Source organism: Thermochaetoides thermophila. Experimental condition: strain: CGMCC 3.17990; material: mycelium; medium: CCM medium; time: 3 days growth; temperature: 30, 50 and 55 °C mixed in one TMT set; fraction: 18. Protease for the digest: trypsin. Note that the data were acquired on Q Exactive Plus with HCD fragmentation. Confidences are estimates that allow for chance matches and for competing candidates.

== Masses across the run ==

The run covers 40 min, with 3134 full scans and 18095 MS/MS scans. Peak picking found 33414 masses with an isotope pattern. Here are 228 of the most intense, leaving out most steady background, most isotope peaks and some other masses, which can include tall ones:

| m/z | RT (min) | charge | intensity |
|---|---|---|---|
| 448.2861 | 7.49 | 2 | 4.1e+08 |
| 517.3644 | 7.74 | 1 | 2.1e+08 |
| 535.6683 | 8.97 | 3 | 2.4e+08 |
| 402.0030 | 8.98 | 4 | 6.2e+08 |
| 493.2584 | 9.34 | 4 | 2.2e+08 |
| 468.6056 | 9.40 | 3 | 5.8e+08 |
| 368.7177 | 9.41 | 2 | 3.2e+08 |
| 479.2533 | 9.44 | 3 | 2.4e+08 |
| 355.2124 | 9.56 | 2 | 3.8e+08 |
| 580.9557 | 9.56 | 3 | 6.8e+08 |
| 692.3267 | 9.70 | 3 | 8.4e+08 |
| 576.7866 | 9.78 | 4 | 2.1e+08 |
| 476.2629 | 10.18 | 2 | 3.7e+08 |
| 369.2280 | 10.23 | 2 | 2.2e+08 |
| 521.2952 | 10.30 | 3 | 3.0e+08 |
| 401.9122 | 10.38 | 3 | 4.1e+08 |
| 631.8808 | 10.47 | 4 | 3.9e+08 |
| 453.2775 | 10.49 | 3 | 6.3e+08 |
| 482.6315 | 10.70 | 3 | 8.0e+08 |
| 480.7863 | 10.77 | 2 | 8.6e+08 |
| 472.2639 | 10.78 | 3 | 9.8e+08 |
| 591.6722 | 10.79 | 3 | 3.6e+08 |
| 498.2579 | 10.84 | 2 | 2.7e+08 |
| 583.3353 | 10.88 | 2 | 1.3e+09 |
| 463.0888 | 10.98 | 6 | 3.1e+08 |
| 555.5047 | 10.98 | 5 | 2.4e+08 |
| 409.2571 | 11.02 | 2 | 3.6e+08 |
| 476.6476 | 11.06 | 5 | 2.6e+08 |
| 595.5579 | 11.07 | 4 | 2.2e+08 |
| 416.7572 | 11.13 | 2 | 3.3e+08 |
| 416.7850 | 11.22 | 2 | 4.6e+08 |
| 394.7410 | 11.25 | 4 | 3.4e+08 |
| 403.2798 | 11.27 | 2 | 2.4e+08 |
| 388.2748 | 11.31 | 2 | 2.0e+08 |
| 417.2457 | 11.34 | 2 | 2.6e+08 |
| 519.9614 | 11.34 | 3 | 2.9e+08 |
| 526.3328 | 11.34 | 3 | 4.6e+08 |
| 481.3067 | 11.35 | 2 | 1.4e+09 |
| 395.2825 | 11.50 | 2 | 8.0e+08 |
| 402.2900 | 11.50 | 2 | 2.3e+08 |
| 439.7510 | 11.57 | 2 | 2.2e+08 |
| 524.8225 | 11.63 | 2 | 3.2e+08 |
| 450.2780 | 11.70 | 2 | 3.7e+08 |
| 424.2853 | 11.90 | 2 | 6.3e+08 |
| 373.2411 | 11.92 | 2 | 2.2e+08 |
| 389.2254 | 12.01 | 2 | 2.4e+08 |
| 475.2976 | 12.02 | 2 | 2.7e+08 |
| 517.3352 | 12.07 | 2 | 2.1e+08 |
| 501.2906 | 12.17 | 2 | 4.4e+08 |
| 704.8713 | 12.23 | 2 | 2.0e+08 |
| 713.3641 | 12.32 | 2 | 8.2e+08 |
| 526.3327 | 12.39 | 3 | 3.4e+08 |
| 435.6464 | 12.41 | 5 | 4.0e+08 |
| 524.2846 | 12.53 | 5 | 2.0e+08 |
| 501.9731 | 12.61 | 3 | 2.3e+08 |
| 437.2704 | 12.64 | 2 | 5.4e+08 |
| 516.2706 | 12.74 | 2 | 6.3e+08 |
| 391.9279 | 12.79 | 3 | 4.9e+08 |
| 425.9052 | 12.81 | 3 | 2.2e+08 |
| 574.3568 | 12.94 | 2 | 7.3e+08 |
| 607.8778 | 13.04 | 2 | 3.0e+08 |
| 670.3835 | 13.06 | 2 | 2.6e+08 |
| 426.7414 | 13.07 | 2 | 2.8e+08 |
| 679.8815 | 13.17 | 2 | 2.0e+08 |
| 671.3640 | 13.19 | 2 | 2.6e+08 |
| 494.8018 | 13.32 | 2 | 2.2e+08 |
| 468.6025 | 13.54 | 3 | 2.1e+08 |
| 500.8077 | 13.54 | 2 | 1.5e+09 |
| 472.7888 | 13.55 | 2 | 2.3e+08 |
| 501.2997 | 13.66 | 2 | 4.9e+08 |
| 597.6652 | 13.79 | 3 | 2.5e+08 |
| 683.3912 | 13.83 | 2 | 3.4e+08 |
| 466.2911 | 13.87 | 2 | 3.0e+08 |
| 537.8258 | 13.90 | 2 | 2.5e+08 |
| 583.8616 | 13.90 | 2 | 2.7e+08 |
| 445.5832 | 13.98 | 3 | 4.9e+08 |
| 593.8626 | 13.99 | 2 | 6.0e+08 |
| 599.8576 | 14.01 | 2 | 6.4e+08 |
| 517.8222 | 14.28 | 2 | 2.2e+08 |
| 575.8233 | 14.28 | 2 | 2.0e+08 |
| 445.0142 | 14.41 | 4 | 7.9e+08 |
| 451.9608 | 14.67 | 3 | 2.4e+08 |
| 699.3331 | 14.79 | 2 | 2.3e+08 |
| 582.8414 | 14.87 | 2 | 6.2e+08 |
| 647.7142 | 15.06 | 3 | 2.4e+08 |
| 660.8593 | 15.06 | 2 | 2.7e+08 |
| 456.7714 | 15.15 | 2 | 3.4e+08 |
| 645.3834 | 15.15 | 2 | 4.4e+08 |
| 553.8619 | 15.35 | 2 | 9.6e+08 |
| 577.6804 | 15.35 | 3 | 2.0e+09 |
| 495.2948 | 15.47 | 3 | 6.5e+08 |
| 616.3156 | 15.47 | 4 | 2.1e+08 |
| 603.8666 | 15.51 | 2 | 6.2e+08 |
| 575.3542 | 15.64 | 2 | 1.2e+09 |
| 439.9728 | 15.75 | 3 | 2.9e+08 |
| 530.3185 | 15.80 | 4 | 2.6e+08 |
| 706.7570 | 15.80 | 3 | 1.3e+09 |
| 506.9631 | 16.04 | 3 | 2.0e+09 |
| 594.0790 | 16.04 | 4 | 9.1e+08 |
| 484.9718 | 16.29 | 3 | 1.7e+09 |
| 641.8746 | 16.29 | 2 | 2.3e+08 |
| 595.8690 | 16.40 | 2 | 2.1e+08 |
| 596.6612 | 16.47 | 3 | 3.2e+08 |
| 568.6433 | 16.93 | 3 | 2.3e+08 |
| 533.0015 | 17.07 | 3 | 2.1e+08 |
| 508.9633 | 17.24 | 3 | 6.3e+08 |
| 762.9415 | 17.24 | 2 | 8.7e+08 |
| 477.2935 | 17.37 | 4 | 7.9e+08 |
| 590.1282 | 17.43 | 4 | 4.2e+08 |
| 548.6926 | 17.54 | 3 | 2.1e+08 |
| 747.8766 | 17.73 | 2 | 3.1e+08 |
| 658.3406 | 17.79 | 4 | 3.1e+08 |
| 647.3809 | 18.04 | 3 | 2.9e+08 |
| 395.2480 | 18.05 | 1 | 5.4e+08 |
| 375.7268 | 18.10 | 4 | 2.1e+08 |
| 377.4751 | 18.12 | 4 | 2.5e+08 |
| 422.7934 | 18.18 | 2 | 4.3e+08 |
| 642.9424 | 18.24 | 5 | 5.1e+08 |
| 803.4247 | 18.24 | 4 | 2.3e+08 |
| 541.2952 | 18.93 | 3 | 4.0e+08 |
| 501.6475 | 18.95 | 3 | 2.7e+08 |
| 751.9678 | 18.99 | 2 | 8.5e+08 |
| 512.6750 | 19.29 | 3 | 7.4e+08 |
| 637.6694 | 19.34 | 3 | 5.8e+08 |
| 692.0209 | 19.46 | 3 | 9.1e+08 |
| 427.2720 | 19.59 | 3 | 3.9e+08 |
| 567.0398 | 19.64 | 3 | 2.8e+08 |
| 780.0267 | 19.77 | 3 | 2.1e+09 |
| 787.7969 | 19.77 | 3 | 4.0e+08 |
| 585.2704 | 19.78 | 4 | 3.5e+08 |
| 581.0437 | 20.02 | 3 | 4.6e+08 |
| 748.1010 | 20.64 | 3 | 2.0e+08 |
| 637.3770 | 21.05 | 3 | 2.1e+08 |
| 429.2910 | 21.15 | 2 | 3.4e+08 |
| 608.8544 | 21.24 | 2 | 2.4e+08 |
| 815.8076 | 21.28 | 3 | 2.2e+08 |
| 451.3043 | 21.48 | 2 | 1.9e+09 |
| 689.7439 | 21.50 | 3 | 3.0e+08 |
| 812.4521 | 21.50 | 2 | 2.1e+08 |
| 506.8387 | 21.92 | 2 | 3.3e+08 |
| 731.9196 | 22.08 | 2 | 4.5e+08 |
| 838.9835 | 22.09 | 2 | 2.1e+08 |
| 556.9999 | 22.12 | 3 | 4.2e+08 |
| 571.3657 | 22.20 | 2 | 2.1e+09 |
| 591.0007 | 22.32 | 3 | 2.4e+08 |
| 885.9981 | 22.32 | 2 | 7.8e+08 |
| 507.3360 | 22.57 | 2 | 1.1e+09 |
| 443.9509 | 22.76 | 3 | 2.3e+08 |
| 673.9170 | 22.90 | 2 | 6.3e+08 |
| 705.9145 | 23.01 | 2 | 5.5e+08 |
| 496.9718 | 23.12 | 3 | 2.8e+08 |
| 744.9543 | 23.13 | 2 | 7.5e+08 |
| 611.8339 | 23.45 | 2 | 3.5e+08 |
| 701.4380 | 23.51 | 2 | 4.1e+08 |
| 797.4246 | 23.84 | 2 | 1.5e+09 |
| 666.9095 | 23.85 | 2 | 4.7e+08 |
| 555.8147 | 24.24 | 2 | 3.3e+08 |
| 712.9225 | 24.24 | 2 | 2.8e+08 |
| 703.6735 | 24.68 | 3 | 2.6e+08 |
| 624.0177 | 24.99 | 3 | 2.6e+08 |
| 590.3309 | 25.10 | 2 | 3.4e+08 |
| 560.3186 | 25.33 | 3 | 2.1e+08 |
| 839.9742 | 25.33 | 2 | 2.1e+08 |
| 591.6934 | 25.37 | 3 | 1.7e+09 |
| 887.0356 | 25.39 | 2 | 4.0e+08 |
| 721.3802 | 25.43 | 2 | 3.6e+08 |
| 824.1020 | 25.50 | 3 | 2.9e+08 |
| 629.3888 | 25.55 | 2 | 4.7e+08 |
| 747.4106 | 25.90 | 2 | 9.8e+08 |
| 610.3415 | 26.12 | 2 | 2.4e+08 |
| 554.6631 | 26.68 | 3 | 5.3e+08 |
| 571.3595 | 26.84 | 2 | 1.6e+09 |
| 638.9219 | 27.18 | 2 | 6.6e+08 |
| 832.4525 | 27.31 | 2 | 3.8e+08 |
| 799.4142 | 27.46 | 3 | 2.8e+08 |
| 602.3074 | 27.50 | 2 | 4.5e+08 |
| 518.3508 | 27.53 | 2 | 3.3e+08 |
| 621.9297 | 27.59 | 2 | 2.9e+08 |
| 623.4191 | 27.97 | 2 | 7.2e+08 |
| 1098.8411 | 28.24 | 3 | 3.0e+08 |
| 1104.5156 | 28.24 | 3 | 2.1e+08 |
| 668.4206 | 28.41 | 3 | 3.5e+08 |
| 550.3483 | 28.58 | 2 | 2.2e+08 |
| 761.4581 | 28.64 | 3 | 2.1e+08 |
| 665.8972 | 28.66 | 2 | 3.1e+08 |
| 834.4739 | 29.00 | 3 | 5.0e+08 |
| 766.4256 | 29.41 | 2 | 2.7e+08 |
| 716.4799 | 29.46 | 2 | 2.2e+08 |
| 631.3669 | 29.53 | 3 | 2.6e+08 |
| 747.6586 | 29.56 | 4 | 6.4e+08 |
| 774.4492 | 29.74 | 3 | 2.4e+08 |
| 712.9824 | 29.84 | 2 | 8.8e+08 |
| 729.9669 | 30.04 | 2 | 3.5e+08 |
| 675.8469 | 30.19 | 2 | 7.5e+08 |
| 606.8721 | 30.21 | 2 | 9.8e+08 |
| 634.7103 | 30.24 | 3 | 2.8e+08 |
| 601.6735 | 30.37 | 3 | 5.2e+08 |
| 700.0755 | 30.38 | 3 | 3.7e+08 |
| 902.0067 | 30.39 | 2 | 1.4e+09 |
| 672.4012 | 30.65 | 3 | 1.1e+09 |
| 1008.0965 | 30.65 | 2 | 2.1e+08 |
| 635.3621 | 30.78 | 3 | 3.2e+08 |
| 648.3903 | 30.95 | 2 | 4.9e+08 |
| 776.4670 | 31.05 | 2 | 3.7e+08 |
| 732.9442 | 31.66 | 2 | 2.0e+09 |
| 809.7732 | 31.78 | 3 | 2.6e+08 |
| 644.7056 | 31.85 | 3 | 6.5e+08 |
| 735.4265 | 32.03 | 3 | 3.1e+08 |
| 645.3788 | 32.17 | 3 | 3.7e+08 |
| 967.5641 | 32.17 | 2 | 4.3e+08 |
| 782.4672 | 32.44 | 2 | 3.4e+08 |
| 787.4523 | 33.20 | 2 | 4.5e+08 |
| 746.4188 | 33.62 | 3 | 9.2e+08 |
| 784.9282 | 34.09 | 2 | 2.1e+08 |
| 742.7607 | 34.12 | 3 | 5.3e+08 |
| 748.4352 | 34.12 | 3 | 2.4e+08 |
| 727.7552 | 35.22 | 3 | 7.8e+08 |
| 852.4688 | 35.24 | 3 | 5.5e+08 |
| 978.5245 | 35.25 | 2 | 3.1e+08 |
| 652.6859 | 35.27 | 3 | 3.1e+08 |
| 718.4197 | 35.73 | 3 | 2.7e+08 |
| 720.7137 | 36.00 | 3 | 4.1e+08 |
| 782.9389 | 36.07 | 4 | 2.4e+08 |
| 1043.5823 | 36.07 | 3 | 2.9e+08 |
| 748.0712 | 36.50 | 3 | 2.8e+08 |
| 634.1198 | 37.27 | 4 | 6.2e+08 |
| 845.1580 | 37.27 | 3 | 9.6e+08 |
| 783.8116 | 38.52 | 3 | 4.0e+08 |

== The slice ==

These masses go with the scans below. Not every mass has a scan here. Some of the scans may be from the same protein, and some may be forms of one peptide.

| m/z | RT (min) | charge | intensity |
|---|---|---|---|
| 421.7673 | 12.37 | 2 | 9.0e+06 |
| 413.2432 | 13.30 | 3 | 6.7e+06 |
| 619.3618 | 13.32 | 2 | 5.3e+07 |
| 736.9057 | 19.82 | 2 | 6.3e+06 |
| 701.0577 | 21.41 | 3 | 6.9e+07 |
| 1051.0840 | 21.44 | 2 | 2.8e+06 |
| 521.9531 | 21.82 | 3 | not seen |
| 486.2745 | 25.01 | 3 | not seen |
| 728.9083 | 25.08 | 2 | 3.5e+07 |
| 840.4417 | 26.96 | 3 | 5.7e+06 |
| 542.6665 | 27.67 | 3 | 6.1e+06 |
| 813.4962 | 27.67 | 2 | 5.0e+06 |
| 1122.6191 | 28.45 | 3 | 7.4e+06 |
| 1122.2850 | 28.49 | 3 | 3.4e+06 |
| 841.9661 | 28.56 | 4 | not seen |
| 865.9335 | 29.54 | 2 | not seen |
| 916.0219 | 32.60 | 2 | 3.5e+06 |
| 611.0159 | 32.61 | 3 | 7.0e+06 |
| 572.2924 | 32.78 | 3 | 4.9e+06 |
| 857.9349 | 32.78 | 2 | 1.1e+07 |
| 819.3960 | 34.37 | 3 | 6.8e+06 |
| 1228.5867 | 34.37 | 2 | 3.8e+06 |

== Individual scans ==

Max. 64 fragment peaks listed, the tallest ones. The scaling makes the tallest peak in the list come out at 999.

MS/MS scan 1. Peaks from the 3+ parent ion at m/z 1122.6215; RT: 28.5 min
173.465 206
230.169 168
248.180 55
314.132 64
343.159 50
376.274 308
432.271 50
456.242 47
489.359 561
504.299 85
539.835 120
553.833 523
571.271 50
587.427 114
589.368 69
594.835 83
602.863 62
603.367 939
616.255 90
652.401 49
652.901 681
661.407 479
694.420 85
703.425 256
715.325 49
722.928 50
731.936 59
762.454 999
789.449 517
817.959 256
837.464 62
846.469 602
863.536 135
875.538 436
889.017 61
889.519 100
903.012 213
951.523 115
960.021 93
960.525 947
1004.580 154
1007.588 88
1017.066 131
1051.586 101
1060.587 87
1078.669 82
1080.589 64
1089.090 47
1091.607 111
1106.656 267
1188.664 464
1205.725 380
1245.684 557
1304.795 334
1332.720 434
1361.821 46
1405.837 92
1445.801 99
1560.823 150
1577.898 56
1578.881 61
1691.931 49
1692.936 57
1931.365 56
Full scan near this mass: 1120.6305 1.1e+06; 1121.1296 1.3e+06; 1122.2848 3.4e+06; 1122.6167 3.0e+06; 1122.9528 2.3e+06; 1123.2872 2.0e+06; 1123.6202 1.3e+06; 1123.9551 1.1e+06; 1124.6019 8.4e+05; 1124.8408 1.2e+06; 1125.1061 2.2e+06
Interpretation: (tmt)-K(tmt)FEGSVVVTGDGGIDLSGPSEITGDLK(tmt) via the M+1 peak (99%)
Source protein: Putative cell wall protein (CTHT_0063570, G0SEF6, Chaetomium thermophilum)
Ion assignments: 230.169 = cleaved tag; 314.132 = int PSE; 343.159 = int DGGI; 376.274 = y1; 432.271 = b3²⁺; 489.359 = y2; 504.299 = b5²⁺; 553.833 = b6²⁺; 587.427 = b1; 594.835 = y9²⁺; 603.367 = b7²⁺; 652.901 = b8²⁺; 661.407 = y4; 694.420 = b9-H2O²⁺; 703.425 = b9²⁺; 722.928 = b10-H2O²⁺; 731.936 = b10²⁺; 762.454 = y5; 789.449 = b11²⁺; 817.959 = b12²⁺; 837.464 = y14²⁺; 846.469 = b13²⁺; 863.536 = b3; 875.538 = y6; 903.012 = b14²⁺; 951.523 = b15-H2O²⁺; 960.525 = b15²⁺; 1004.580 = y7; 1007.588 = b5; 1017.066 = b16²⁺; 1051.586 = b17-H2O²⁺; 1060.587 = b17²⁺; 1078.669 = a6; 1080.589 = b18-NH3²⁺; 1089.090 = b18²⁺; 1091.607 = y8; 1106.656 = b6; 1188.664 = y9; 1205.725 = b7; 1245.684 = y10; 1304.795 = b8; 1332.720 = y11; 1405.837 = b9; 1445.801 = y12; 1560.823 = y13; 1577.898 = b11; 1691.931 = b13; 1692.936 = b13 iso1

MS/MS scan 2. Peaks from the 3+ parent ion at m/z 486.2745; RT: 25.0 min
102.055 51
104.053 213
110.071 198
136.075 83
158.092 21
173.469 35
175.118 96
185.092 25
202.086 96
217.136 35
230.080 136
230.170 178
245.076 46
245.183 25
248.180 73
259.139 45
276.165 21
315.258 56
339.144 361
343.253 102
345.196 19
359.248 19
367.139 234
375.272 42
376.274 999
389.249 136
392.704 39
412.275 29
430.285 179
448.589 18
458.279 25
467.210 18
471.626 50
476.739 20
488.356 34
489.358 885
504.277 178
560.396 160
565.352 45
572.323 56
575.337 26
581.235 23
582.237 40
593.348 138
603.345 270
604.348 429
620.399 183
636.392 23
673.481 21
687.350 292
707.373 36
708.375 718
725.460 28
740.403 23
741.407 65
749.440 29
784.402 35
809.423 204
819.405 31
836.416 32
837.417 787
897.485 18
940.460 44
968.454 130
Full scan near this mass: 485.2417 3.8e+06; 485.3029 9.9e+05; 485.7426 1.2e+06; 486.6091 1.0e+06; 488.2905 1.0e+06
Interpretation: (tmt)-ISYDEMLK(tmt) (99%)
Source protein: Calcium-binding protein NCS-1 (CTHT_0030160, G0S3P8, Chaetomium thermophilum)
Ion assignments: 102.055 = imm E; 104.053 = imm M; 136.075 = imm Y; 230.170 = cleaved tag; 245.076 = int DE; 245.183 = y2²⁺; 315.258 = a1; 343.253 = b1; 359.248 = y1-NH3; 376.274 = y1; 412.275 = b2-H2O; 430.285 = b2; 489.358 = y2; 565.352 = a3; 575.337 = b3-H2O; 593.348 = b3; 620.399 = y3; 708.375 = b4; 749.440 = y4; 809.423 = a5; 819.405 = b5-H2O; 837.417 = b5; 940.460 = a6; 968.454 = b6

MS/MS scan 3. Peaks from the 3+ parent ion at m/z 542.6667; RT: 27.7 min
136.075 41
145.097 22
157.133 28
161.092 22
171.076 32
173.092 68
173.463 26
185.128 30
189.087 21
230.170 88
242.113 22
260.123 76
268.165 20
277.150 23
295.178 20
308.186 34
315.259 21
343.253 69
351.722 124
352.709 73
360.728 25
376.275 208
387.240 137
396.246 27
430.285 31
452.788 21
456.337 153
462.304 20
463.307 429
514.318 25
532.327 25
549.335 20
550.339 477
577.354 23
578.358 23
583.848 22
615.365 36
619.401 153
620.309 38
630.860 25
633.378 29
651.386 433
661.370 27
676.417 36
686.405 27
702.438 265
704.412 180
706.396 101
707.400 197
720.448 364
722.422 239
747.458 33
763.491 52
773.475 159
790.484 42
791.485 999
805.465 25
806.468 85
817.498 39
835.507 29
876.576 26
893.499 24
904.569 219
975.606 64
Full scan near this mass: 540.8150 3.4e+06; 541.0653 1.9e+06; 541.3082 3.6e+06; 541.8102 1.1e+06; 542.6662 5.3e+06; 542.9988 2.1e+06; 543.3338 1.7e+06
Interpretation: (tmt)-IIYTALATSSK(tmt) (99%)
Source protein: Signal recognition particle subunit SRP68 (CTHT_0033730, G0S5V2, Chaetomium thermophilum)
Ion assignments: 136.075 = imm Y; 145.097 = int TA-CO; 157.133 = int AL-CO; 161.092 = int TS-CO; 171.076 = int TS-H2O; 173.092 = int TA; 185.128 = int AL; 189.087 = int TS; 230.170 = cleaved tag; 242.113 = int ATS-H2O; 260.123 = int ATS; 315.259 = a1; 343.253 = b1; 352.709 = y5-H2O²⁺; 376.275 = y1; 456.337 = b2; 463.307 = y2; 532.327 = y3-H2O; 550.339 = y3; 619.401 = b3; 633.378 = y4-H2O; 651.386 = y4; 702.438 = b4-H2O; 704.412 = y5-H2O; 720.448 = b4; 722.422 = y5; 763.491 = a5; 773.475 = b5-H2O; 791.485 = b5; 817.498 = y6-H2O; 835.507 = y6; 876.576 = a6; 904.569 = b6; 975.606 = b7

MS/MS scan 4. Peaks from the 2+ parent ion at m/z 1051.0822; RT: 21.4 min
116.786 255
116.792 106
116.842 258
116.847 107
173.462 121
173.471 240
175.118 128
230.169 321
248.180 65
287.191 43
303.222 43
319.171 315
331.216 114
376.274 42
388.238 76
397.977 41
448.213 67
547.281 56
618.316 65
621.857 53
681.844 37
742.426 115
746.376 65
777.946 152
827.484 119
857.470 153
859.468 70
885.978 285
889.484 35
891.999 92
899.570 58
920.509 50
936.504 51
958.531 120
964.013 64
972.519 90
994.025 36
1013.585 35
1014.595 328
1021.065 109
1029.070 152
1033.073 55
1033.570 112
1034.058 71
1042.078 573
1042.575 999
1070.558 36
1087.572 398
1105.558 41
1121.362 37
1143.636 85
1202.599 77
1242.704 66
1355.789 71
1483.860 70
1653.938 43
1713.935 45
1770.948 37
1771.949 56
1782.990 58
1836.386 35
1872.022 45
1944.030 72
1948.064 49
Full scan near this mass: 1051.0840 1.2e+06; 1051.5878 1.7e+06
Interpretation: (tmt)-TGPGK(tmt)DEVLQAVEGSR (99%)
Source protein: G domain-containing protein (CTHT_0071850, G0SFR6, Chaetomium thermophilum)
Ion assignments: 175.118 = y1; 230.169 = cleaved tag; 303.222 = a1; 319.171 = y3; 331.216 = b1; 388.238 = b2; 448.213 = y4; 547.281 = y5; 618.316 = y6; 621.857 = b8²⁺; 742.426 = b10²⁺; 746.376 = y7; 777.946 = b11²⁺; 827.484 = b12²⁺; 857.470 = y14²⁺; 859.468 = y8; 885.978 = y15²⁺; 891.999 = b13²⁺; 899.570 = b5; 920.509 = b14²⁺; 958.531 = y9; 1014.595 = b6; 1042.078 = precursor-H2O²⁺; 1042.575 = precursor-NH3²⁺; 1087.572 = y10; 1143.636 = b7; 1202.599 = y11; 1242.704 = b8; 1355.789 = b9; 1483.860 = b10; 1653.938 = b12; 1713.935 = y14; 1770.948 = y15; 1771.949 = y15 iso1; 1782.990 = b13

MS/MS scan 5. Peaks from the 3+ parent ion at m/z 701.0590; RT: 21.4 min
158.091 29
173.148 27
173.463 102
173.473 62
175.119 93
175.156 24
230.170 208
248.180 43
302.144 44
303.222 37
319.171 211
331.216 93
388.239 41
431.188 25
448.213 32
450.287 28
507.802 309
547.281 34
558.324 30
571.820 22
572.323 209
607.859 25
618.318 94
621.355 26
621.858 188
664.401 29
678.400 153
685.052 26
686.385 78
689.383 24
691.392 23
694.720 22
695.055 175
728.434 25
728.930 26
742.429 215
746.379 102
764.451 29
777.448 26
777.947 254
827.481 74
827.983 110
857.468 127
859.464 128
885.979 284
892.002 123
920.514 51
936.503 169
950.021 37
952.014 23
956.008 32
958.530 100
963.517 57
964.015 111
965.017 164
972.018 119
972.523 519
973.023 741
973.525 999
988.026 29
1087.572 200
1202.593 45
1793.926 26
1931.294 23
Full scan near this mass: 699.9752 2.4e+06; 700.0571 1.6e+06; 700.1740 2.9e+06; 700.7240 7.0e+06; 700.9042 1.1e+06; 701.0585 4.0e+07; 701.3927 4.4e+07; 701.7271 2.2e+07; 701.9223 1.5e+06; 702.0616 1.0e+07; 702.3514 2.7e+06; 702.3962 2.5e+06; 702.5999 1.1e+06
Same neutral mass as scan 4, in a different charge state and at about the same time. The peaks in common include scan 4's y6, y7, y8, y9, y10, y11, y14²⁺ and y15²⁺.
Interpretation: (tmt)-TGPGK(tmt)DEVLQAVEGSR (99%)
Source protein: G domain-containing protein (CTHT_0071850, G0SFR6, Chaetomium thermophilum)
Ion assignments: 158.091 = y1-NH3; 175.119 = y1; 230.170 = cleaved tag; 302.144 = y3-NH3; 303.222 = a1; 319.171 = y3; 331.216 = b1; 388.239 = b2; 431.188 = y4-NH3; 448.213 = y4; 450.287 = b5²⁺; 507.802 = b6²⁺; 547.281 = y5; 572.323 = b7²⁺; 618.318 = y6; 621.858 = b8²⁺; 678.400 = b9²⁺; 695.055 = precursor-H2O³⁺; 742.429 = b10²⁺; 746.379 = y7; 777.947 = b11²⁺; 827.481 = b12²⁺; 827.983 = b12²⁺ iso1; 857.468 = y14²⁺; 859.464 = y8; 885.979 = y15²⁺; 892.002 = b13²⁺; 920.514 = b14²⁺; 958.530 = y9; 1087.572 = y10; 1202.593 = y11

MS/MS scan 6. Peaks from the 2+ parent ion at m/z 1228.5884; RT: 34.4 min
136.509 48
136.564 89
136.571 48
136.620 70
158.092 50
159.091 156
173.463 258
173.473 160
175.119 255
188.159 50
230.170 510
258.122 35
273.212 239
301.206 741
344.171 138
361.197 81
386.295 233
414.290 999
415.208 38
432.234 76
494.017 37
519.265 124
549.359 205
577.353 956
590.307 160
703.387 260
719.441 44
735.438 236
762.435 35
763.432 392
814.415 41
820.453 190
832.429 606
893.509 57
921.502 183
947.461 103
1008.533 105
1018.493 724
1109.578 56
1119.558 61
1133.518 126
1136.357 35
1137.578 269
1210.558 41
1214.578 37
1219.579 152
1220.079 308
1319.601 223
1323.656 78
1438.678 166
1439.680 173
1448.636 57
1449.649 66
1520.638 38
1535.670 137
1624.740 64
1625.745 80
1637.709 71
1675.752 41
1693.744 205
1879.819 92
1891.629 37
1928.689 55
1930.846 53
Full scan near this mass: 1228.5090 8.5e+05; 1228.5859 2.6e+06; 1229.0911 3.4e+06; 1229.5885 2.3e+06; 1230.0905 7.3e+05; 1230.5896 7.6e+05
Interpretation: (tmt)-ALYWGTSEWDADEIASAWR (99%)
Source protein: Putative voltage-gated protein (CTHT_0063760, G0SEH4, Chaetomium thermophilum)
Ion assignments: 158.092 = y1-NH3; 159.091 = imm W; 175.119 = y1; 230.170 = cleaved tag; 258.122 = int AW; 273.212 = a1; 301.206 = b1; 344.171 = y2-NH3; 361.197 = y2; 386.295 = a2; 414.290 = b2; 415.208 = y3-NH3; 432.234 = y3; 519.265 = y4; 549.359 = a3; 577.353 = b3; 590.307 = y5; 703.387 = y6; 735.438 = a4; 763.432 = b4; 814.415 = y7-H2O; 820.453 = b5; 832.429 = y7; 893.509 = a6; 921.502 = b6; 947.461 = y8; 1008.533 = b7; 1018.493 = y9; 1109.578 = a8; 1119.558 = b8-H2O; 1133.518 = y10; 1137.578 = b8; 1219.579 = precursor-H2O²⁺; 1220.079 = precursor-NH3²⁺; 1319.601 = y11; 1323.656 = b9; 1438.678 = b10; 1439.680 = b10 iso1; 1448.636 = y12; 1449.649 = y12 iso1; 1535.670 = y13; 1624.740 = b12; 1625.745 = b12 iso1; 1693.744 = y15; 1879.819 = y16

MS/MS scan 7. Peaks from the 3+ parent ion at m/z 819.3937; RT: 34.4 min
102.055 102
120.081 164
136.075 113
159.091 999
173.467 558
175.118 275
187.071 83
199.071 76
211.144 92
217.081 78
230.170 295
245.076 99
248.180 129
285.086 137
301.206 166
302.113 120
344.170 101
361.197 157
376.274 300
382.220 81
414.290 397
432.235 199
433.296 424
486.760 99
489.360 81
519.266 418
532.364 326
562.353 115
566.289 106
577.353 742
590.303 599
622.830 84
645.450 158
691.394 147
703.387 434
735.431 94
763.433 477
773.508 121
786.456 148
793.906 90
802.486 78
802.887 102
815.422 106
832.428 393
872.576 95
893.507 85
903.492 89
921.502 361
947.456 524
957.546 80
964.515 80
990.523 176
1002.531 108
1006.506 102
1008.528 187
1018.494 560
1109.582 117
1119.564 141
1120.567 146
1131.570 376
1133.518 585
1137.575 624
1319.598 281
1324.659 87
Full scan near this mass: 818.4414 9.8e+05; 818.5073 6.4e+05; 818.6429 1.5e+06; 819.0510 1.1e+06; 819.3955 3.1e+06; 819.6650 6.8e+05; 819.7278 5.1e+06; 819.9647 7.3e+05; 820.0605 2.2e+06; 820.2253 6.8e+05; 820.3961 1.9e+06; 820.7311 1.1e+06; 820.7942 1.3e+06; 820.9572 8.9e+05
The same neutral mass as scan 6, in a different charge state and at about the same time. The peaks in common include scan 6's y4, y5, y6, y7, y8, y9, y10 and y11.
Interpretation: (tmt)-ALYWGTSEWDADEIASAWR (99%)
Source protein: Putative voltage-gated protein (CTHT_0063760, G0SEH4, Chaetomium thermophilum)
Ion assignments: 102.055 = imm E; 136.075 = imm Y; 159.091 = imm W; 175.118 = y1; 187.071 = int DA; 199.071 = int SE-H2O; 217.081 = int SE; 230.170 = cleaved tag; 245.076 = int DE; 301.206 = b1; 302.113 = int WD; 344.170 = y2-NH3; 361.197 = y2; 414.290 = b2; 432.235 = y3; 519.266 = y4; 577.353 = b3; 590.303 = y5; 703.387 = y6; 763.433 = b4; 832.428 = y7; 893.507 = a6; 903.492 = b6-H2O; 921.502 = b6; 947.456 = y8; 990.523 = b7-H2O; 1008.528 = b7; 1018.494 = y9; 1109.582 = a8; 1119.564 = b8-H2O; 1120.567 = b8-H2O iso1; 1133.518 = y10; 1137.575 = b8; 1319.598 = y11

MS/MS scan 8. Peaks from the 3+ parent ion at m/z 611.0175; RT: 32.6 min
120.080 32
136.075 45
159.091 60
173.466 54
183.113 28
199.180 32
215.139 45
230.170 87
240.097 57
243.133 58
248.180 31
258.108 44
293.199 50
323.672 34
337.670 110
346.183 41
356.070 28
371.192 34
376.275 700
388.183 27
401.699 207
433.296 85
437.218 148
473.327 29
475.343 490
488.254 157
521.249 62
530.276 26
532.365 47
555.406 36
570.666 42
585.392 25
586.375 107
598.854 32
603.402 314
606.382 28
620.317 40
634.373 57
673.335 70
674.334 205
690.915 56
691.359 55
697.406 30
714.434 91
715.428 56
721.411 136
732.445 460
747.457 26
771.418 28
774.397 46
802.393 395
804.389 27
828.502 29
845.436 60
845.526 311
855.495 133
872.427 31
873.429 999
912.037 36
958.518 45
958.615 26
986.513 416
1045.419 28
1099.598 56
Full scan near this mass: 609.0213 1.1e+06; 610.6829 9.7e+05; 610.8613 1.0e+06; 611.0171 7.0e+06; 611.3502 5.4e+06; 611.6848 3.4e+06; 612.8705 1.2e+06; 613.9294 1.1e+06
Interpretation: (tmt)-EEWQAIIEQVK(tmt) (99%)
Source protein: Putative voltage-gated protein (CTHT_0063760, G0SEH4, Chaetomium thermophilum)
Ion assignments: 159.091 = imm W; 215.139 = int IE-CO; 230.170 = cleaved tag; 240.097 = int EQ-H2O; 243.133 = int IE; 258.108 = int EQ; 371.192 = int IEQ; 376.275 = y1; 475.343 = y2; 488.254 = b2; 585.392 = y3-H2O; 586.375 = y3-NH3; 603.402 = y3; 674.334 = b3; 714.434 = y4-H2O; 732.445 = y4; 774.397 = a4; 802.393 = b4; 828.502 = y5-NH3; 845.436 = a5; 845.526 = y5; 873.429 = b5; 958.518 = a6; 958.615 = y6; 986.513 = b6; 1099.598 = b7

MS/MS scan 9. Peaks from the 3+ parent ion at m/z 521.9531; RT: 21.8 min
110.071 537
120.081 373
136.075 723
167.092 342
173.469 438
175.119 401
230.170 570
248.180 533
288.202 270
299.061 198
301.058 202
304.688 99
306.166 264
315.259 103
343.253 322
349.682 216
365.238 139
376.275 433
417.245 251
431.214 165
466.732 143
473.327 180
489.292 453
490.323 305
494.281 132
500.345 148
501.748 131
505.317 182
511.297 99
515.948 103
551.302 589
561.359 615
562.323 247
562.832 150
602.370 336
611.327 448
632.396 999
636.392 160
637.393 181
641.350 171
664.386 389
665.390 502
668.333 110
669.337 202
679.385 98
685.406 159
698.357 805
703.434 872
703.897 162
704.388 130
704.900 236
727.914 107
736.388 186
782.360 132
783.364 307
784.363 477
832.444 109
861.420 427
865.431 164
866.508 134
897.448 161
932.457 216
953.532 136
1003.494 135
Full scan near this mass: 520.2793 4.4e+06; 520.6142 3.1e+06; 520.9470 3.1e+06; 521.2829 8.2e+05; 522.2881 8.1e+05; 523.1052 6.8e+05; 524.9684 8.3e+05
Interpretation: (tmt)-IFAAAYSH(cam)ELR (90%)
Source protein: Large ribosomal subunit protein uL18 (HT_0063640, G0SEG2, Chaetomium thermophilum)
Ion assignments: 110.071 = imm H; 120.081 = imm F; 136.075 = imm Y; 175.119 = y1; 230.170 = cleaved tag; 288.202 = y2; 306.166 = y4²⁺; 315.259 = a1; 343.253 = b1; 349.682 = y5²⁺; 417.245 = y3; 431.214 = y6²⁺; 466.732 = y7²⁺; 490.323 = b2; 515.948 = precursor-H2O³⁺; 561.359 = b3; 611.327 = y4; 632.396 = b4; 698.357 = y5; 703.434 = b5; 861.420 = y6; 932.457 = y7; 953.532 = b7; 1003.494 = y8

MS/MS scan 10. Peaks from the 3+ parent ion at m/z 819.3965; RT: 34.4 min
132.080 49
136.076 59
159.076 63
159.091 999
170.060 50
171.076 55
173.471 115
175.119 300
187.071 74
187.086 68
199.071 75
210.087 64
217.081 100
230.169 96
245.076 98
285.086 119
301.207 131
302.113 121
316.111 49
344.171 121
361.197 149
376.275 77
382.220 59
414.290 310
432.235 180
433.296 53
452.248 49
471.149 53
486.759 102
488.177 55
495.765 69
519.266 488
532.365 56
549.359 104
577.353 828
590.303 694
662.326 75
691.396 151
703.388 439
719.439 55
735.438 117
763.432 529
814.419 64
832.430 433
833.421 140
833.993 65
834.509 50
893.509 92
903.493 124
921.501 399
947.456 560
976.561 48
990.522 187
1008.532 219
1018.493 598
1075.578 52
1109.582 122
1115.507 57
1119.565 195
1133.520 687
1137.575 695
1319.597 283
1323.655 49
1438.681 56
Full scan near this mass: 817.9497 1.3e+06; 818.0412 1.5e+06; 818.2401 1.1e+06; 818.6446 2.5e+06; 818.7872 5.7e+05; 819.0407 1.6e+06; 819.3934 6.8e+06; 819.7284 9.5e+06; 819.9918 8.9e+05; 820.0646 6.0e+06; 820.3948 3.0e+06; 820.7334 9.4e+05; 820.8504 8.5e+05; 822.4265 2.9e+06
Same neutral mass as scan 6, at another charge and at about the same time. The peaks in common include scan 6's y4, y5, y6, y7, y8, y9, y10 and y11.
Interpretation: (tmt)-ALYWGTSEWDADEIASAWR (99%)
Source protein: Putative voltage-gated protein (CTHT_0063760, G0SEH4, Chaetomium thermophilum)
Ion assignments: 136.076 = imm Y; 159.076 = int GT; 159.091 = imm W; 175.119 = y1; 187.071 = int DA; 199.071 = int SE-H2O; 217.081 = int SE; 230.169 = cleaved tag; 245.076 = int DE; 301.207 = b1; 302.113 = int WD; 316.111 = int ADE; 344.171 = y2-NH3; 361.197 = y2; 414.290 = b2; 432.235 = y3; 488.177 = int WDAD; 519.266 = y4; 549.359 = a3; 577.353 = b3; 590.303 = y5; 703.388 = y6; 735.438 = a4; 763.432 = b4; 814.419 = y7-H2O; 832.430 = y7; 893.509 = a6; 903.493 = b6-H2O; 921.501 = b6; 947.456 = y8; 990.522 = b7-H2O; 1008.532 = b7; 1018.493 = y9; 1109.582 = a8; 1115.507 = y10-H2O; 1119.565 = b8-H2O; 1133.520 = y10; 1137.575 = b8; 1319.597 = y11; 1323.655 = b9; 1438.681 = b10

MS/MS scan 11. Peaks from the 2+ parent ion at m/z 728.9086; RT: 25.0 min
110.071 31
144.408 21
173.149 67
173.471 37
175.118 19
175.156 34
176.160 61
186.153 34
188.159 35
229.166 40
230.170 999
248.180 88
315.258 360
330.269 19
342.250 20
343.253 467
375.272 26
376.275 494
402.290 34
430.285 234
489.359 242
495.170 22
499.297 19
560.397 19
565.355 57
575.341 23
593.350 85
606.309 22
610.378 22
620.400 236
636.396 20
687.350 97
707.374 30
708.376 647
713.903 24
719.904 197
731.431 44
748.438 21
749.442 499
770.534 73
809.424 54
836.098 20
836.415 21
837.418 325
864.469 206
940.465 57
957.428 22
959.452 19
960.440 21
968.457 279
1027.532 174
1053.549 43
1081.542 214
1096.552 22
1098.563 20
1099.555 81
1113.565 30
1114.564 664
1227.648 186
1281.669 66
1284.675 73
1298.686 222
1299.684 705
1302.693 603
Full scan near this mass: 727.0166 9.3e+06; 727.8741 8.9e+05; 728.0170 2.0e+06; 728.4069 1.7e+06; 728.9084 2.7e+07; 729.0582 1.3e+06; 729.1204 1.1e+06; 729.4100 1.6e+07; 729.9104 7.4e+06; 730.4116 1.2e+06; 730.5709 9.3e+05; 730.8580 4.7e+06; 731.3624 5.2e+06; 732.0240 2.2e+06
The same neutral mass as scan 2, in a different charge state and at about the same time. Recurring here: scan 2's b3, b4, b5, b6, y1, y2, y3 and y4.
Interpretation: (tmt)-ISYDEMLK(tmt) (99%)
Source protein: Calcium-binding protein NCS-1 (CTHT_0030160, G0S3P8, Chaetomium thermophilum)
Ion assignments: 230.170 = cleaved tag; 315.258 = a1; 343.253 = b1; 376.275 = y1; 402.290 = a2; 430.285 = b2; 489.359 = y2; 495.170 = int SYDE; 565.355 = a3; 575.341 = b3-H2O; 593.350 = b3; 620.400 = y3; 708.376 = b4; 719.904 = precursor-H2O²⁺; 731.431 = y4-H2O; 749.442 = y4; 809.424 = a5; 837.418 = b5; 864.469 = y5; 940.465 = a6; 968.457 = b6; 1027.532 = y6; 1053.549 = a7; 1081.542 = b7; 1096.552 = y7-H2O; 1114.564 = y7

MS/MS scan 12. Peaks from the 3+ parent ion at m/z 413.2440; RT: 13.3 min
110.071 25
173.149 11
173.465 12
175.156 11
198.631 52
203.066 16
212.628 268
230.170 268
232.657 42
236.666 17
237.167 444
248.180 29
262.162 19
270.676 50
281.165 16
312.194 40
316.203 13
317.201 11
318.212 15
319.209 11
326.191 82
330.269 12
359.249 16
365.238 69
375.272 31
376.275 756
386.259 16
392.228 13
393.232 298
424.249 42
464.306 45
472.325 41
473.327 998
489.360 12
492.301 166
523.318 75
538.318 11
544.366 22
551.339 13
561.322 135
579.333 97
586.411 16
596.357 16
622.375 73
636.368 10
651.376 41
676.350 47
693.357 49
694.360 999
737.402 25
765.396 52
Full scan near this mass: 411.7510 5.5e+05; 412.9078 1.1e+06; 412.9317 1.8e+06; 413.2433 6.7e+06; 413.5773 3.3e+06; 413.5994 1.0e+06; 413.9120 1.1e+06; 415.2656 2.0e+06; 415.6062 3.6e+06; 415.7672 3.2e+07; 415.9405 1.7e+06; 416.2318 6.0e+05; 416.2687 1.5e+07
Interpretation: (tmt)-YVSDAPK(tmt) (99%)
Source protein: Large ribosomal subunit protein uL18 (HT_0063640, G0SEG2, Chaetomium thermophilum)
Ion assignments: 203.066 = int SD; 230.170 = cleaved tag; 237.167 = y2²⁺; 359.249 = y1-NH3; 365.238 = a1; 376.275 = y1; 393.232 = b1; 464.306 = a2; 473.327 = y2; 492.301 = b2; 544.366 = y3; 551.339 = a3; 561.322 = b3-H2O; 579.333 = b3; 676.350 = b4-H2O; 694.360 = b4; 737.402 = a5; 765.396 = b5

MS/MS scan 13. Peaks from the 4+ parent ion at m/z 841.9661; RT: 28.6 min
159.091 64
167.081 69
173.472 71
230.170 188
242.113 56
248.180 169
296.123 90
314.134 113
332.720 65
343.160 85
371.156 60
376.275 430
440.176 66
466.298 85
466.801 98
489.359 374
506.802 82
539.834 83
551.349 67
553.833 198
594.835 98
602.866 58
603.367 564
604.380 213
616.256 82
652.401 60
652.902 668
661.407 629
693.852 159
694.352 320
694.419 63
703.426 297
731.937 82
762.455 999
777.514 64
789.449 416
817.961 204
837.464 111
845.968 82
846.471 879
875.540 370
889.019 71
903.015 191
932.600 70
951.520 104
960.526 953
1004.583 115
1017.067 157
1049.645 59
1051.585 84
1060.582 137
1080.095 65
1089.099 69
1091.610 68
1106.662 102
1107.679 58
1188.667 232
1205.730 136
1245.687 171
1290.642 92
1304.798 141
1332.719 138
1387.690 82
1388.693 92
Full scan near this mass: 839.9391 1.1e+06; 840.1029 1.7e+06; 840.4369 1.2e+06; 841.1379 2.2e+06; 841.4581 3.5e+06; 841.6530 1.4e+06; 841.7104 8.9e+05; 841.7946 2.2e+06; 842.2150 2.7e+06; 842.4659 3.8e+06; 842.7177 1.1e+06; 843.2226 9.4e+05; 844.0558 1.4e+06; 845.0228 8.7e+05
Interpretation: (tmt)-K(tmt)FEGSVVVTGDGGIDLSGPSEITGDLK(tmt) (99%)
Source protein: Putative cell wall protein (CTHT_0063570, G0SEF6, Chaetomium thermophilum)
Ion assignments: 230.170 = cleaved tag; 242.113 = int SGP; 296.123 = int PSE-H2O; 314.134 = int PSE; 343.160 = int DGGI; 371.156 = int GPSE; 376.275 = y1; 489.359 = y2; 553.833 = b6²⁺; 594.835 = y9²⁺; 603.367 = b7²⁺; 604.380 = y3; 652.902 = b8²⁺; 661.407 = y4; 694.419 = b9-H2O²⁺; 703.426 = b9²⁺; 731.937 = b10²⁺; 762.455 = y5; 789.449 = b11²⁺; 817.961 = b12²⁺; 837.464 = y14²⁺; 846.471 = b13²⁺; 875.540 = y6; 903.015 = b14²⁺; 951.520 = b15-H2O²⁺; 960.526 = b15²⁺; 1004.583 = y7; 1017.067 = b16²⁺; 1051.585 = b17-H2O²⁺; 1060.582 = b17²⁺; 1080.095 = b18-H2O²⁺; 1089.099 = b18²⁺; 1091.610 = y8; 1106.662 = b6; 1188.667 = y9; 1205.730 = b7; 1245.687 = y10; 1304.798 = b8; 1332.719 = y11

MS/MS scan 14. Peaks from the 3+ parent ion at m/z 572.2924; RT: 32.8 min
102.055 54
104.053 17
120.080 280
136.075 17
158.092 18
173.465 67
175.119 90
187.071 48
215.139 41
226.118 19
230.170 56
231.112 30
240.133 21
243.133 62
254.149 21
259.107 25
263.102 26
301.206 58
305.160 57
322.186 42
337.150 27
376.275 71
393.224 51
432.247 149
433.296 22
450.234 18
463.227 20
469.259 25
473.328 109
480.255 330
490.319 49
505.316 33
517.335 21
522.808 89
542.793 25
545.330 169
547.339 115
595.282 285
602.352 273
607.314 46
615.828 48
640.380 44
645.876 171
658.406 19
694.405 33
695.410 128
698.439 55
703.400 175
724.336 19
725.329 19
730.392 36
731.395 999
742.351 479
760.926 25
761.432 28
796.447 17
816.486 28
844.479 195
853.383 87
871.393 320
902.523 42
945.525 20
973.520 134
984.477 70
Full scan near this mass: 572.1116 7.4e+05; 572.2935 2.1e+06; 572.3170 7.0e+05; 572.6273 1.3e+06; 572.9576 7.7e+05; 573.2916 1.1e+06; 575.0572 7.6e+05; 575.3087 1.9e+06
Interpretation: (tmt)-AMLGELEFDSAFR (99%)
Source protein: phosphoserine phosphatase (CTHT_0012220, G0S137, Chaetomium thermophilum)
Ion assignments: 102.055 = imm E; 104.053 = imm M; 120.080 = imm F; 158.092 = y1-NH3; 175.119 = y1; 187.071 = int GE; 215.139 = int EL-CO; 230.170 = cleaved tag; 243.133 = int EL; 263.102 = int FD; 301.206 = b1; 305.160 = y2-NH3; 322.186 = y2; 393.224 = y3; 432.247 = b2; 463.227 = y4-NH3; 480.255 = y4; 517.335 = a3; 545.330 = b3; 595.282 = y5; 602.352 = b4; 703.400 = a5; 724.336 = y6-H2O; 725.329 = y6-NH3; 731.395 = b5; 742.351 = y6; 816.486 = a6; 844.479 = b6; 853.383 = y7-H2O; 871.393 = y7; 945.525 = a7; 973.520 = b7; 984.477 = y8

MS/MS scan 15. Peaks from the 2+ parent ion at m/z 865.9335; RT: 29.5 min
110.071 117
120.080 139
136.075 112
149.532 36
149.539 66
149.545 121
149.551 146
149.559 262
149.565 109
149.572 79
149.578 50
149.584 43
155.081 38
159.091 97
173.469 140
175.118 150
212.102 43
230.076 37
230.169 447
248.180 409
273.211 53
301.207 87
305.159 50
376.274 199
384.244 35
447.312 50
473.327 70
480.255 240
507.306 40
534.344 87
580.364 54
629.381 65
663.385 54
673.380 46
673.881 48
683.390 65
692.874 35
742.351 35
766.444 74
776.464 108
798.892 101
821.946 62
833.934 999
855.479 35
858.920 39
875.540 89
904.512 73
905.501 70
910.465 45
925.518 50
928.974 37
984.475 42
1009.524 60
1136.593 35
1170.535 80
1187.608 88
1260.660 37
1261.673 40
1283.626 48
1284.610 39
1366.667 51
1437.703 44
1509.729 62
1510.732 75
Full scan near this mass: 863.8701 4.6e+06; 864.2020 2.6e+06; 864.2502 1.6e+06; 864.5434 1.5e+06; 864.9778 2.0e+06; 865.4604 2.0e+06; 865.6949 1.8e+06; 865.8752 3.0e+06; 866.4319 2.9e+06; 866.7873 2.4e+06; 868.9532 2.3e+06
Against scan 14, this peptide measures about 16.00 Da heavier. Shared peaks include that scan's b1, y1, y4, y6 and y8.
Interpretation: (tmt)-AM(ox)LGELEFDSAFR (90%)
Source protein: phosphoserine phosphatase (CTHT_0012220, G0S137, Chaetomium thermophilum)
Ion assignments: 120.080 = imm F; 175.118 = y1; 230.169 = cleaved tag; 273.211 = a1; 301.207 = b1; 305.159 = y2-NH3; 384.244 = b2-CH4SO; 480.255 = y4; 683.390 = b5-CH4SO; 742.351 = y6; 833.934 = precursor-CH4SO²⁺; 925.518 = b7-CH4SO; 984.475 = y8; 1136.593 = b8; 1170.535 = y10; 1187.608 = b9-CH4SO; 1283.626 = y11; 1366.667 = y12-CH4SO

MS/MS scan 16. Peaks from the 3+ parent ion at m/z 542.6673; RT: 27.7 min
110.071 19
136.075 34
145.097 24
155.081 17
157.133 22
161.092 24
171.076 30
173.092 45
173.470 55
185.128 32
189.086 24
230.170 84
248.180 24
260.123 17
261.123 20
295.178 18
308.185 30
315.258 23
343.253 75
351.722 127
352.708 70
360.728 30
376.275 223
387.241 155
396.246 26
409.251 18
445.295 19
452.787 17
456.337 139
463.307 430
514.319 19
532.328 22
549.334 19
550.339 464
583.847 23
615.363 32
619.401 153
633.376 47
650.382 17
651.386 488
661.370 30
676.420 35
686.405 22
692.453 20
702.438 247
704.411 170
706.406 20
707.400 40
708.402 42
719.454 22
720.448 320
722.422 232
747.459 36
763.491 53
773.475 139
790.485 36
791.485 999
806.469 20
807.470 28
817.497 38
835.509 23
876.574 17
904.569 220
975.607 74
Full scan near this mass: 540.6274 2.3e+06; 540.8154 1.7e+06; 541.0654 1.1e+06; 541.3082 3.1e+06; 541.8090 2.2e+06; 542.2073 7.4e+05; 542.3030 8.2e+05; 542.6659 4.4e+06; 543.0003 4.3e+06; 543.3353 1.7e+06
The same precursor as scan 3 and at about the same time. Shared peaks include scan 3's b6, b7, y1, y2, y3, y4, y5 and y6.
Interpretation: (tmt)-IIYTALATSSK(tmt) (99%)
Source protein: Signal recognition particle subunit SRP68 (CTHT_0033730, G0S5V2, Chaetomium thermophilum)
Ion assignments: 136.075 = imm Y; 145.097 = int TA-CO; 155.081 = int TA-H2O; 157.133 = int AL-CO; 161.092 = int TS-CO; 171.076 = int TS-H2O; 173.092 = int TA; 185.128 = int AL; 189.086 = int TS; 230.170 = cleaved tag; 260.123 = int ATS; 315.258 = a1; 343.253 = b1; 352.708 = y5-H2O²⁺; 376.275 = y1; 409.251 = y6-H2O²⁺; 445.295 = y2-H2O; 456.337 = b2; 463.307 = y2; 532.328 = y3-H2O; 550.339 = y3; 619.401 = b3; 633.376 = y4-H2O; 651.386 = y4; 692.453 = a4; 702.438 = b4-H2O; 704.411 = y5-H2O; 720.448 = b4; 722.422 = y5; 763.491 = a5; 773.475 = b5-H2O; 791.485 = b5; 817.497 = y6-H2O; 835.509 = y6; 876.574 = a6; 904.569 = b6; 975.607 = b7

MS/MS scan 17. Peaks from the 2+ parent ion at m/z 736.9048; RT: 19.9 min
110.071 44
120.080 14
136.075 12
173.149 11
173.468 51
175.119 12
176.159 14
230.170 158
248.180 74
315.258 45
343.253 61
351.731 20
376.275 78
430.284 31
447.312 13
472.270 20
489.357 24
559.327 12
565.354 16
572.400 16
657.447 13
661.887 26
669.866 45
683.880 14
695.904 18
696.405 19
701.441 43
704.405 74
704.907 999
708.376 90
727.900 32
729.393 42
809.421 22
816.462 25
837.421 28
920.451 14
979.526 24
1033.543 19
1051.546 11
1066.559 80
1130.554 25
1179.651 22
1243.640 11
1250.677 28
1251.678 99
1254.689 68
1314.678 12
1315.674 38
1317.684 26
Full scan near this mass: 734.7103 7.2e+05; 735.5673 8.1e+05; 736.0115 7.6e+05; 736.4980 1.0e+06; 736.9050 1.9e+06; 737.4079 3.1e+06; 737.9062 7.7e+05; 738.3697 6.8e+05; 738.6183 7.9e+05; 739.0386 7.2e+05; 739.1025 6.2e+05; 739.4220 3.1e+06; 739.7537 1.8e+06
Relative to scan 11, the neutral mass is about 15.99 Da heavier. Shared peaks include scan 11's b1, b2, b4, b5, y1 and y2. Shifted by that mass: that scan's y7 to 1130.554.
Interpretation: (tmt)-ISYDEM(ox)LK(tmt) (99%)
Source protein: Calcium-binding protein NCS-1 (CTHT_0030160, G0S3P8, Chaetomium thermophilum)
Ion assignments: 136.075 = imm Y; 230.170 = cleaved tag; 315.258 = a1; 343.253 = b1; 376.275 = y1; 430.284 = b2; 489.357 = y2; 565.354 = a3; 701.441 = y4-CH4SO; 704.907 = precursor-CH4SO²⁺; 708.376 = b4; 727.900 = precursor-H2O²⁺; 809.421 = a5; 816.462 = y5-CH4SO; 837.421 = b5; 920.451 = b6-CH4SO; 979.526 = y6-CH4SO; 1033.543 = b7-CH4SO; 1066.559 = y7-CH4SO; 1130.554 = y7

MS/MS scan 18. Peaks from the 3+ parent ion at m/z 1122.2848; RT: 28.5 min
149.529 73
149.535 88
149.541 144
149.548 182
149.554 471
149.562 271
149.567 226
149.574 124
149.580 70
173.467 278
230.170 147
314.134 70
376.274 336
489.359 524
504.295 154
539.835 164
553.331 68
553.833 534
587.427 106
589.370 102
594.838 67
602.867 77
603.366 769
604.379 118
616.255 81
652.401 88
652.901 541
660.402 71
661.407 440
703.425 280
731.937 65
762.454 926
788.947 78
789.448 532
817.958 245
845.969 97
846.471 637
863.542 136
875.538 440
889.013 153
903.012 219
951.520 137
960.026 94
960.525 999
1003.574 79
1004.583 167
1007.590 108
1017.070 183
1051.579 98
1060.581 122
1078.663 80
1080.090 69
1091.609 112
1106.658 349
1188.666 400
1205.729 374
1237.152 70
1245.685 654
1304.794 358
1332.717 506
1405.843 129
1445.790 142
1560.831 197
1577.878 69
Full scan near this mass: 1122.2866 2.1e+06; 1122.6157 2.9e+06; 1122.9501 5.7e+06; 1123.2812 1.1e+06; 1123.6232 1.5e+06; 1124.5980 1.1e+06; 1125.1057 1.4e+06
Same neutral mass as scan 13, in a different charge state and at about the same time. Shared peaks include scan 13's y5, y6, y7, y8, y9, y9²⁺, y10 and y11.
Interpretation: (tmt)-K(tmt)FEGSVVVTGDGGIDLSGPSEITGDLK(tmt) (99%)
Source protein: Putative cell wall protein (CTHT_0063570, G0SEF6, Chaetomium thermophilum)
Ion assignments: 230.170 = cleaved tag; 314.134 = int PSE; 376.274 = y1; 489.359 = y2; 504.295 = b5²⁺; 553.833 = b6²⁺; 587.427 = b1; 594.838 = y9²⁺; 603.366 = b7²⁺; 604.379 = y3; 652.901 = b8²⁺; 661.407 = y4; 703.425 = b9²⁺; 731.937 = b10²⁺; 762.454 = y5; 789.448 = b11²⁺; 817.958 = b12²⁺; 846.471 = b13²⁺; 863.542 = b3; 875.538 = y6; 903.012 = b14²⁺; 951.520 = b15-H2O²⁺; 960.525 = b15²⁺; 1004.583 = y7; 1007.590 = b5; 1017.070 = b16²⁺; 1051.579 = b17-H2O²⁺; 1060.581 = b17²⁺; 1078.663 = a6; 1080.090 = b18-H2O²⁺; 1091.609 = y8; 1106.658 = b6; 1188.666 = y9; 1205.729 = b7; 1237.152 = b21-NH3²⁺; 1245.685 = y10; 1304.794 = b8; 1332.717 = y11; 1405.843 = b9; 1445.790 = y12; 1560.831 = y13; 1577.878 = b11

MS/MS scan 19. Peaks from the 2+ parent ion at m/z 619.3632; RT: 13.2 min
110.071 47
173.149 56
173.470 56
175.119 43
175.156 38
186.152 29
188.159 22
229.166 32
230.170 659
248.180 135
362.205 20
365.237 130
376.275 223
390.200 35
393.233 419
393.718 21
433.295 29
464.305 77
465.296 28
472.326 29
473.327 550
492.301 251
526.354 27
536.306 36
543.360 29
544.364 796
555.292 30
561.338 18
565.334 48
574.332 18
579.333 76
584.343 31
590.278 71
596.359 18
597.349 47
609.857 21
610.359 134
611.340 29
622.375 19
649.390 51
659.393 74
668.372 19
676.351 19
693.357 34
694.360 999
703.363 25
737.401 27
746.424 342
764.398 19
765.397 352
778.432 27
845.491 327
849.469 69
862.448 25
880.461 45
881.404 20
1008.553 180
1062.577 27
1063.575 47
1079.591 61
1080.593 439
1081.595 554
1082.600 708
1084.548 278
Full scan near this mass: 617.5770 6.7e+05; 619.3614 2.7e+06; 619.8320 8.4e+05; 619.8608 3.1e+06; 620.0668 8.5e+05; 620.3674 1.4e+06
Same neutral mass as scan 12, at another charge and at about the same time. Shared peaks include scan 12's b1, b2, b3, b4, b5, y1, y2 and y3.
Interpretation: (tmt)-YVSDAPK(tmt) (99%)
Source protein: Large ribosomal subunit protein uL18 (HT_0063640, G0SEG2, Chaetomium thermophilum)
Ion assignments: 230.170 = cleaved tag; 365.237 = a1; 376.275 = y1; 393.233 = b1; 464.305 = a2; 473.327 = y2; 492.301 = b2; 526.354 = y3-H2O; 544.364 = y3; 579.333 = b3; 610.359 = precursor-H2O²⁺; 659.393 = y4; 676.351 = b4-H2O; 694.360 = b4; 737.401 = a5; 746.424 = y5; 765.397 = b5; 845.491 = y6; 862.448 = b6

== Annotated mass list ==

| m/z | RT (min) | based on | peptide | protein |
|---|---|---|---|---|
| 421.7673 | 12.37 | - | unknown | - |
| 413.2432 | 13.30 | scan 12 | (tmt)-YVSDAPK(tmt) | HT_0063640 |
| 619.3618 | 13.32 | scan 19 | (tmt)-YVSDAPK(tmt) | HT_0063640 |
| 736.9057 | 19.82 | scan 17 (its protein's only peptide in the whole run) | (tmt)-ISYDEM(ox)LK(tmt) | Calcium-binding protein NCS-1 (G0S3P8) (rests on one peptide) |
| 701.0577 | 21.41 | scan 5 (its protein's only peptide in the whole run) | (tmt)-TGPGK(tmt)DEVLQAVEGSR | G domain-containing protein (G0SFR6) (rests on one peptide) |
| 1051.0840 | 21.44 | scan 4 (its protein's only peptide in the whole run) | (tmt)-TGPGK(tmt)DEVLQAVEGSR | G domain-containing protein (G0SFR6) (rests on one peptide) |
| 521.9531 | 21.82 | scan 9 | (tmt)-IFAAAYSH(cam)ELR | HT_0063640 |
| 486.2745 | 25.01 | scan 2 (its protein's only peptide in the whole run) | (tmt)-ISYDEMLK(tmt) | Calcium-binding protein NCS-1 (G0S3P8) (rests on one peptide) |
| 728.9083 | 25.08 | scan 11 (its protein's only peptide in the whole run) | (tmt)-ISYDEMLK(tmt) | Calcium-binding protein NCS-1 (G0S3P8) (rests on one peptide) |
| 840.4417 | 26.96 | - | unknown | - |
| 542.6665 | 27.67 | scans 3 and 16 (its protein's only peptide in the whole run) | (tmt)-IIYTALATSSK(tmt) | Signal recognition particle subunit SRP68 (G0S5V2) (rests on one peptide) |
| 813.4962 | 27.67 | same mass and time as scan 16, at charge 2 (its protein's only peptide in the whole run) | (tmt)-IIYTALATSSK(tmt) | Signal recognition particle subunit SRP68 (G0S5V2) (rests on one peptide) |
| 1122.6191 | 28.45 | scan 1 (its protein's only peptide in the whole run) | (tmt)-K(tmt)FEGSVVVTGDGGIDLSGPSEITGDLK(tmt) via the M+1 peak | Putative cell wall protein (G0SEF6) (rests on one peptide) |
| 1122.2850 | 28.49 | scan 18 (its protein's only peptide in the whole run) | (tmt)-K(tmt)FEGSVVVTGDGGIDLSGPSEITGDLK(tmt) | Putative cell wall protein (G0SEF6) (rests on one peptide) |
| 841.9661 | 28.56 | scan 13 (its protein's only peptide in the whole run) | (tmt)-K(tmt)FEGSVVVTGDGGIDLSGPSEITGDLK(tmt) | Putative cell wall protein (G0SEF6) (rests on one peptide) |
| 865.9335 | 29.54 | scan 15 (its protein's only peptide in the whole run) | (tmt)-AM(ox)LGELEFDSAFR | phosphoserine phosphatase (G0S137) (rests on one peptide) |
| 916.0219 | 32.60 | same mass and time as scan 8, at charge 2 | (tmt)-EEWQAIIEQVK(tmt) | Putative voltage-gated protein (G0SEH4) |
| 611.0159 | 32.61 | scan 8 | (tmt)-EEWQAIIEQVK(tmt) | Putative voltage-gated protein (G0SEH4) |
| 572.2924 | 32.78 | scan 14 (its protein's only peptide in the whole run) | (tmt)-AMLGELEFDSAFR | phosphoserine phosphatase (G0S137) (rests on one peptide) |
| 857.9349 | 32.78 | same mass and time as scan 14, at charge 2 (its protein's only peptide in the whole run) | (tmt)-AMLGELEFDSAFR | phosphoserine phosphatase (G0S137) (rests on one peptide) |
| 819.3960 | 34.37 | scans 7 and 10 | (tmt)-ALYWGTSEWDADEIASAWR | Putative voltage-gated protein (G0SEH4) |
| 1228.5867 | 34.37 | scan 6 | (tmt)-ALYWGTSEWDADEIASAWR | Putative voltage-gated protein (G0SEH4) |

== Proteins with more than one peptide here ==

- Scans 6, 7, 8 and 10: 2 peptides of Putative voltage-gated protein (CTHT_0063760, G0SEH4, Chaetomium thermophilum). These scans cover residues 159-177 and 260-270 of its 347 residues.
- Scans 9, 12 and 19: 2 peptides of Large ribosomal subunit protein uL18 (HT_0063640, G0SEG2, Chaetomium thermophilum). These scans cover residues 74-84 and 258-264 of its 304 residues.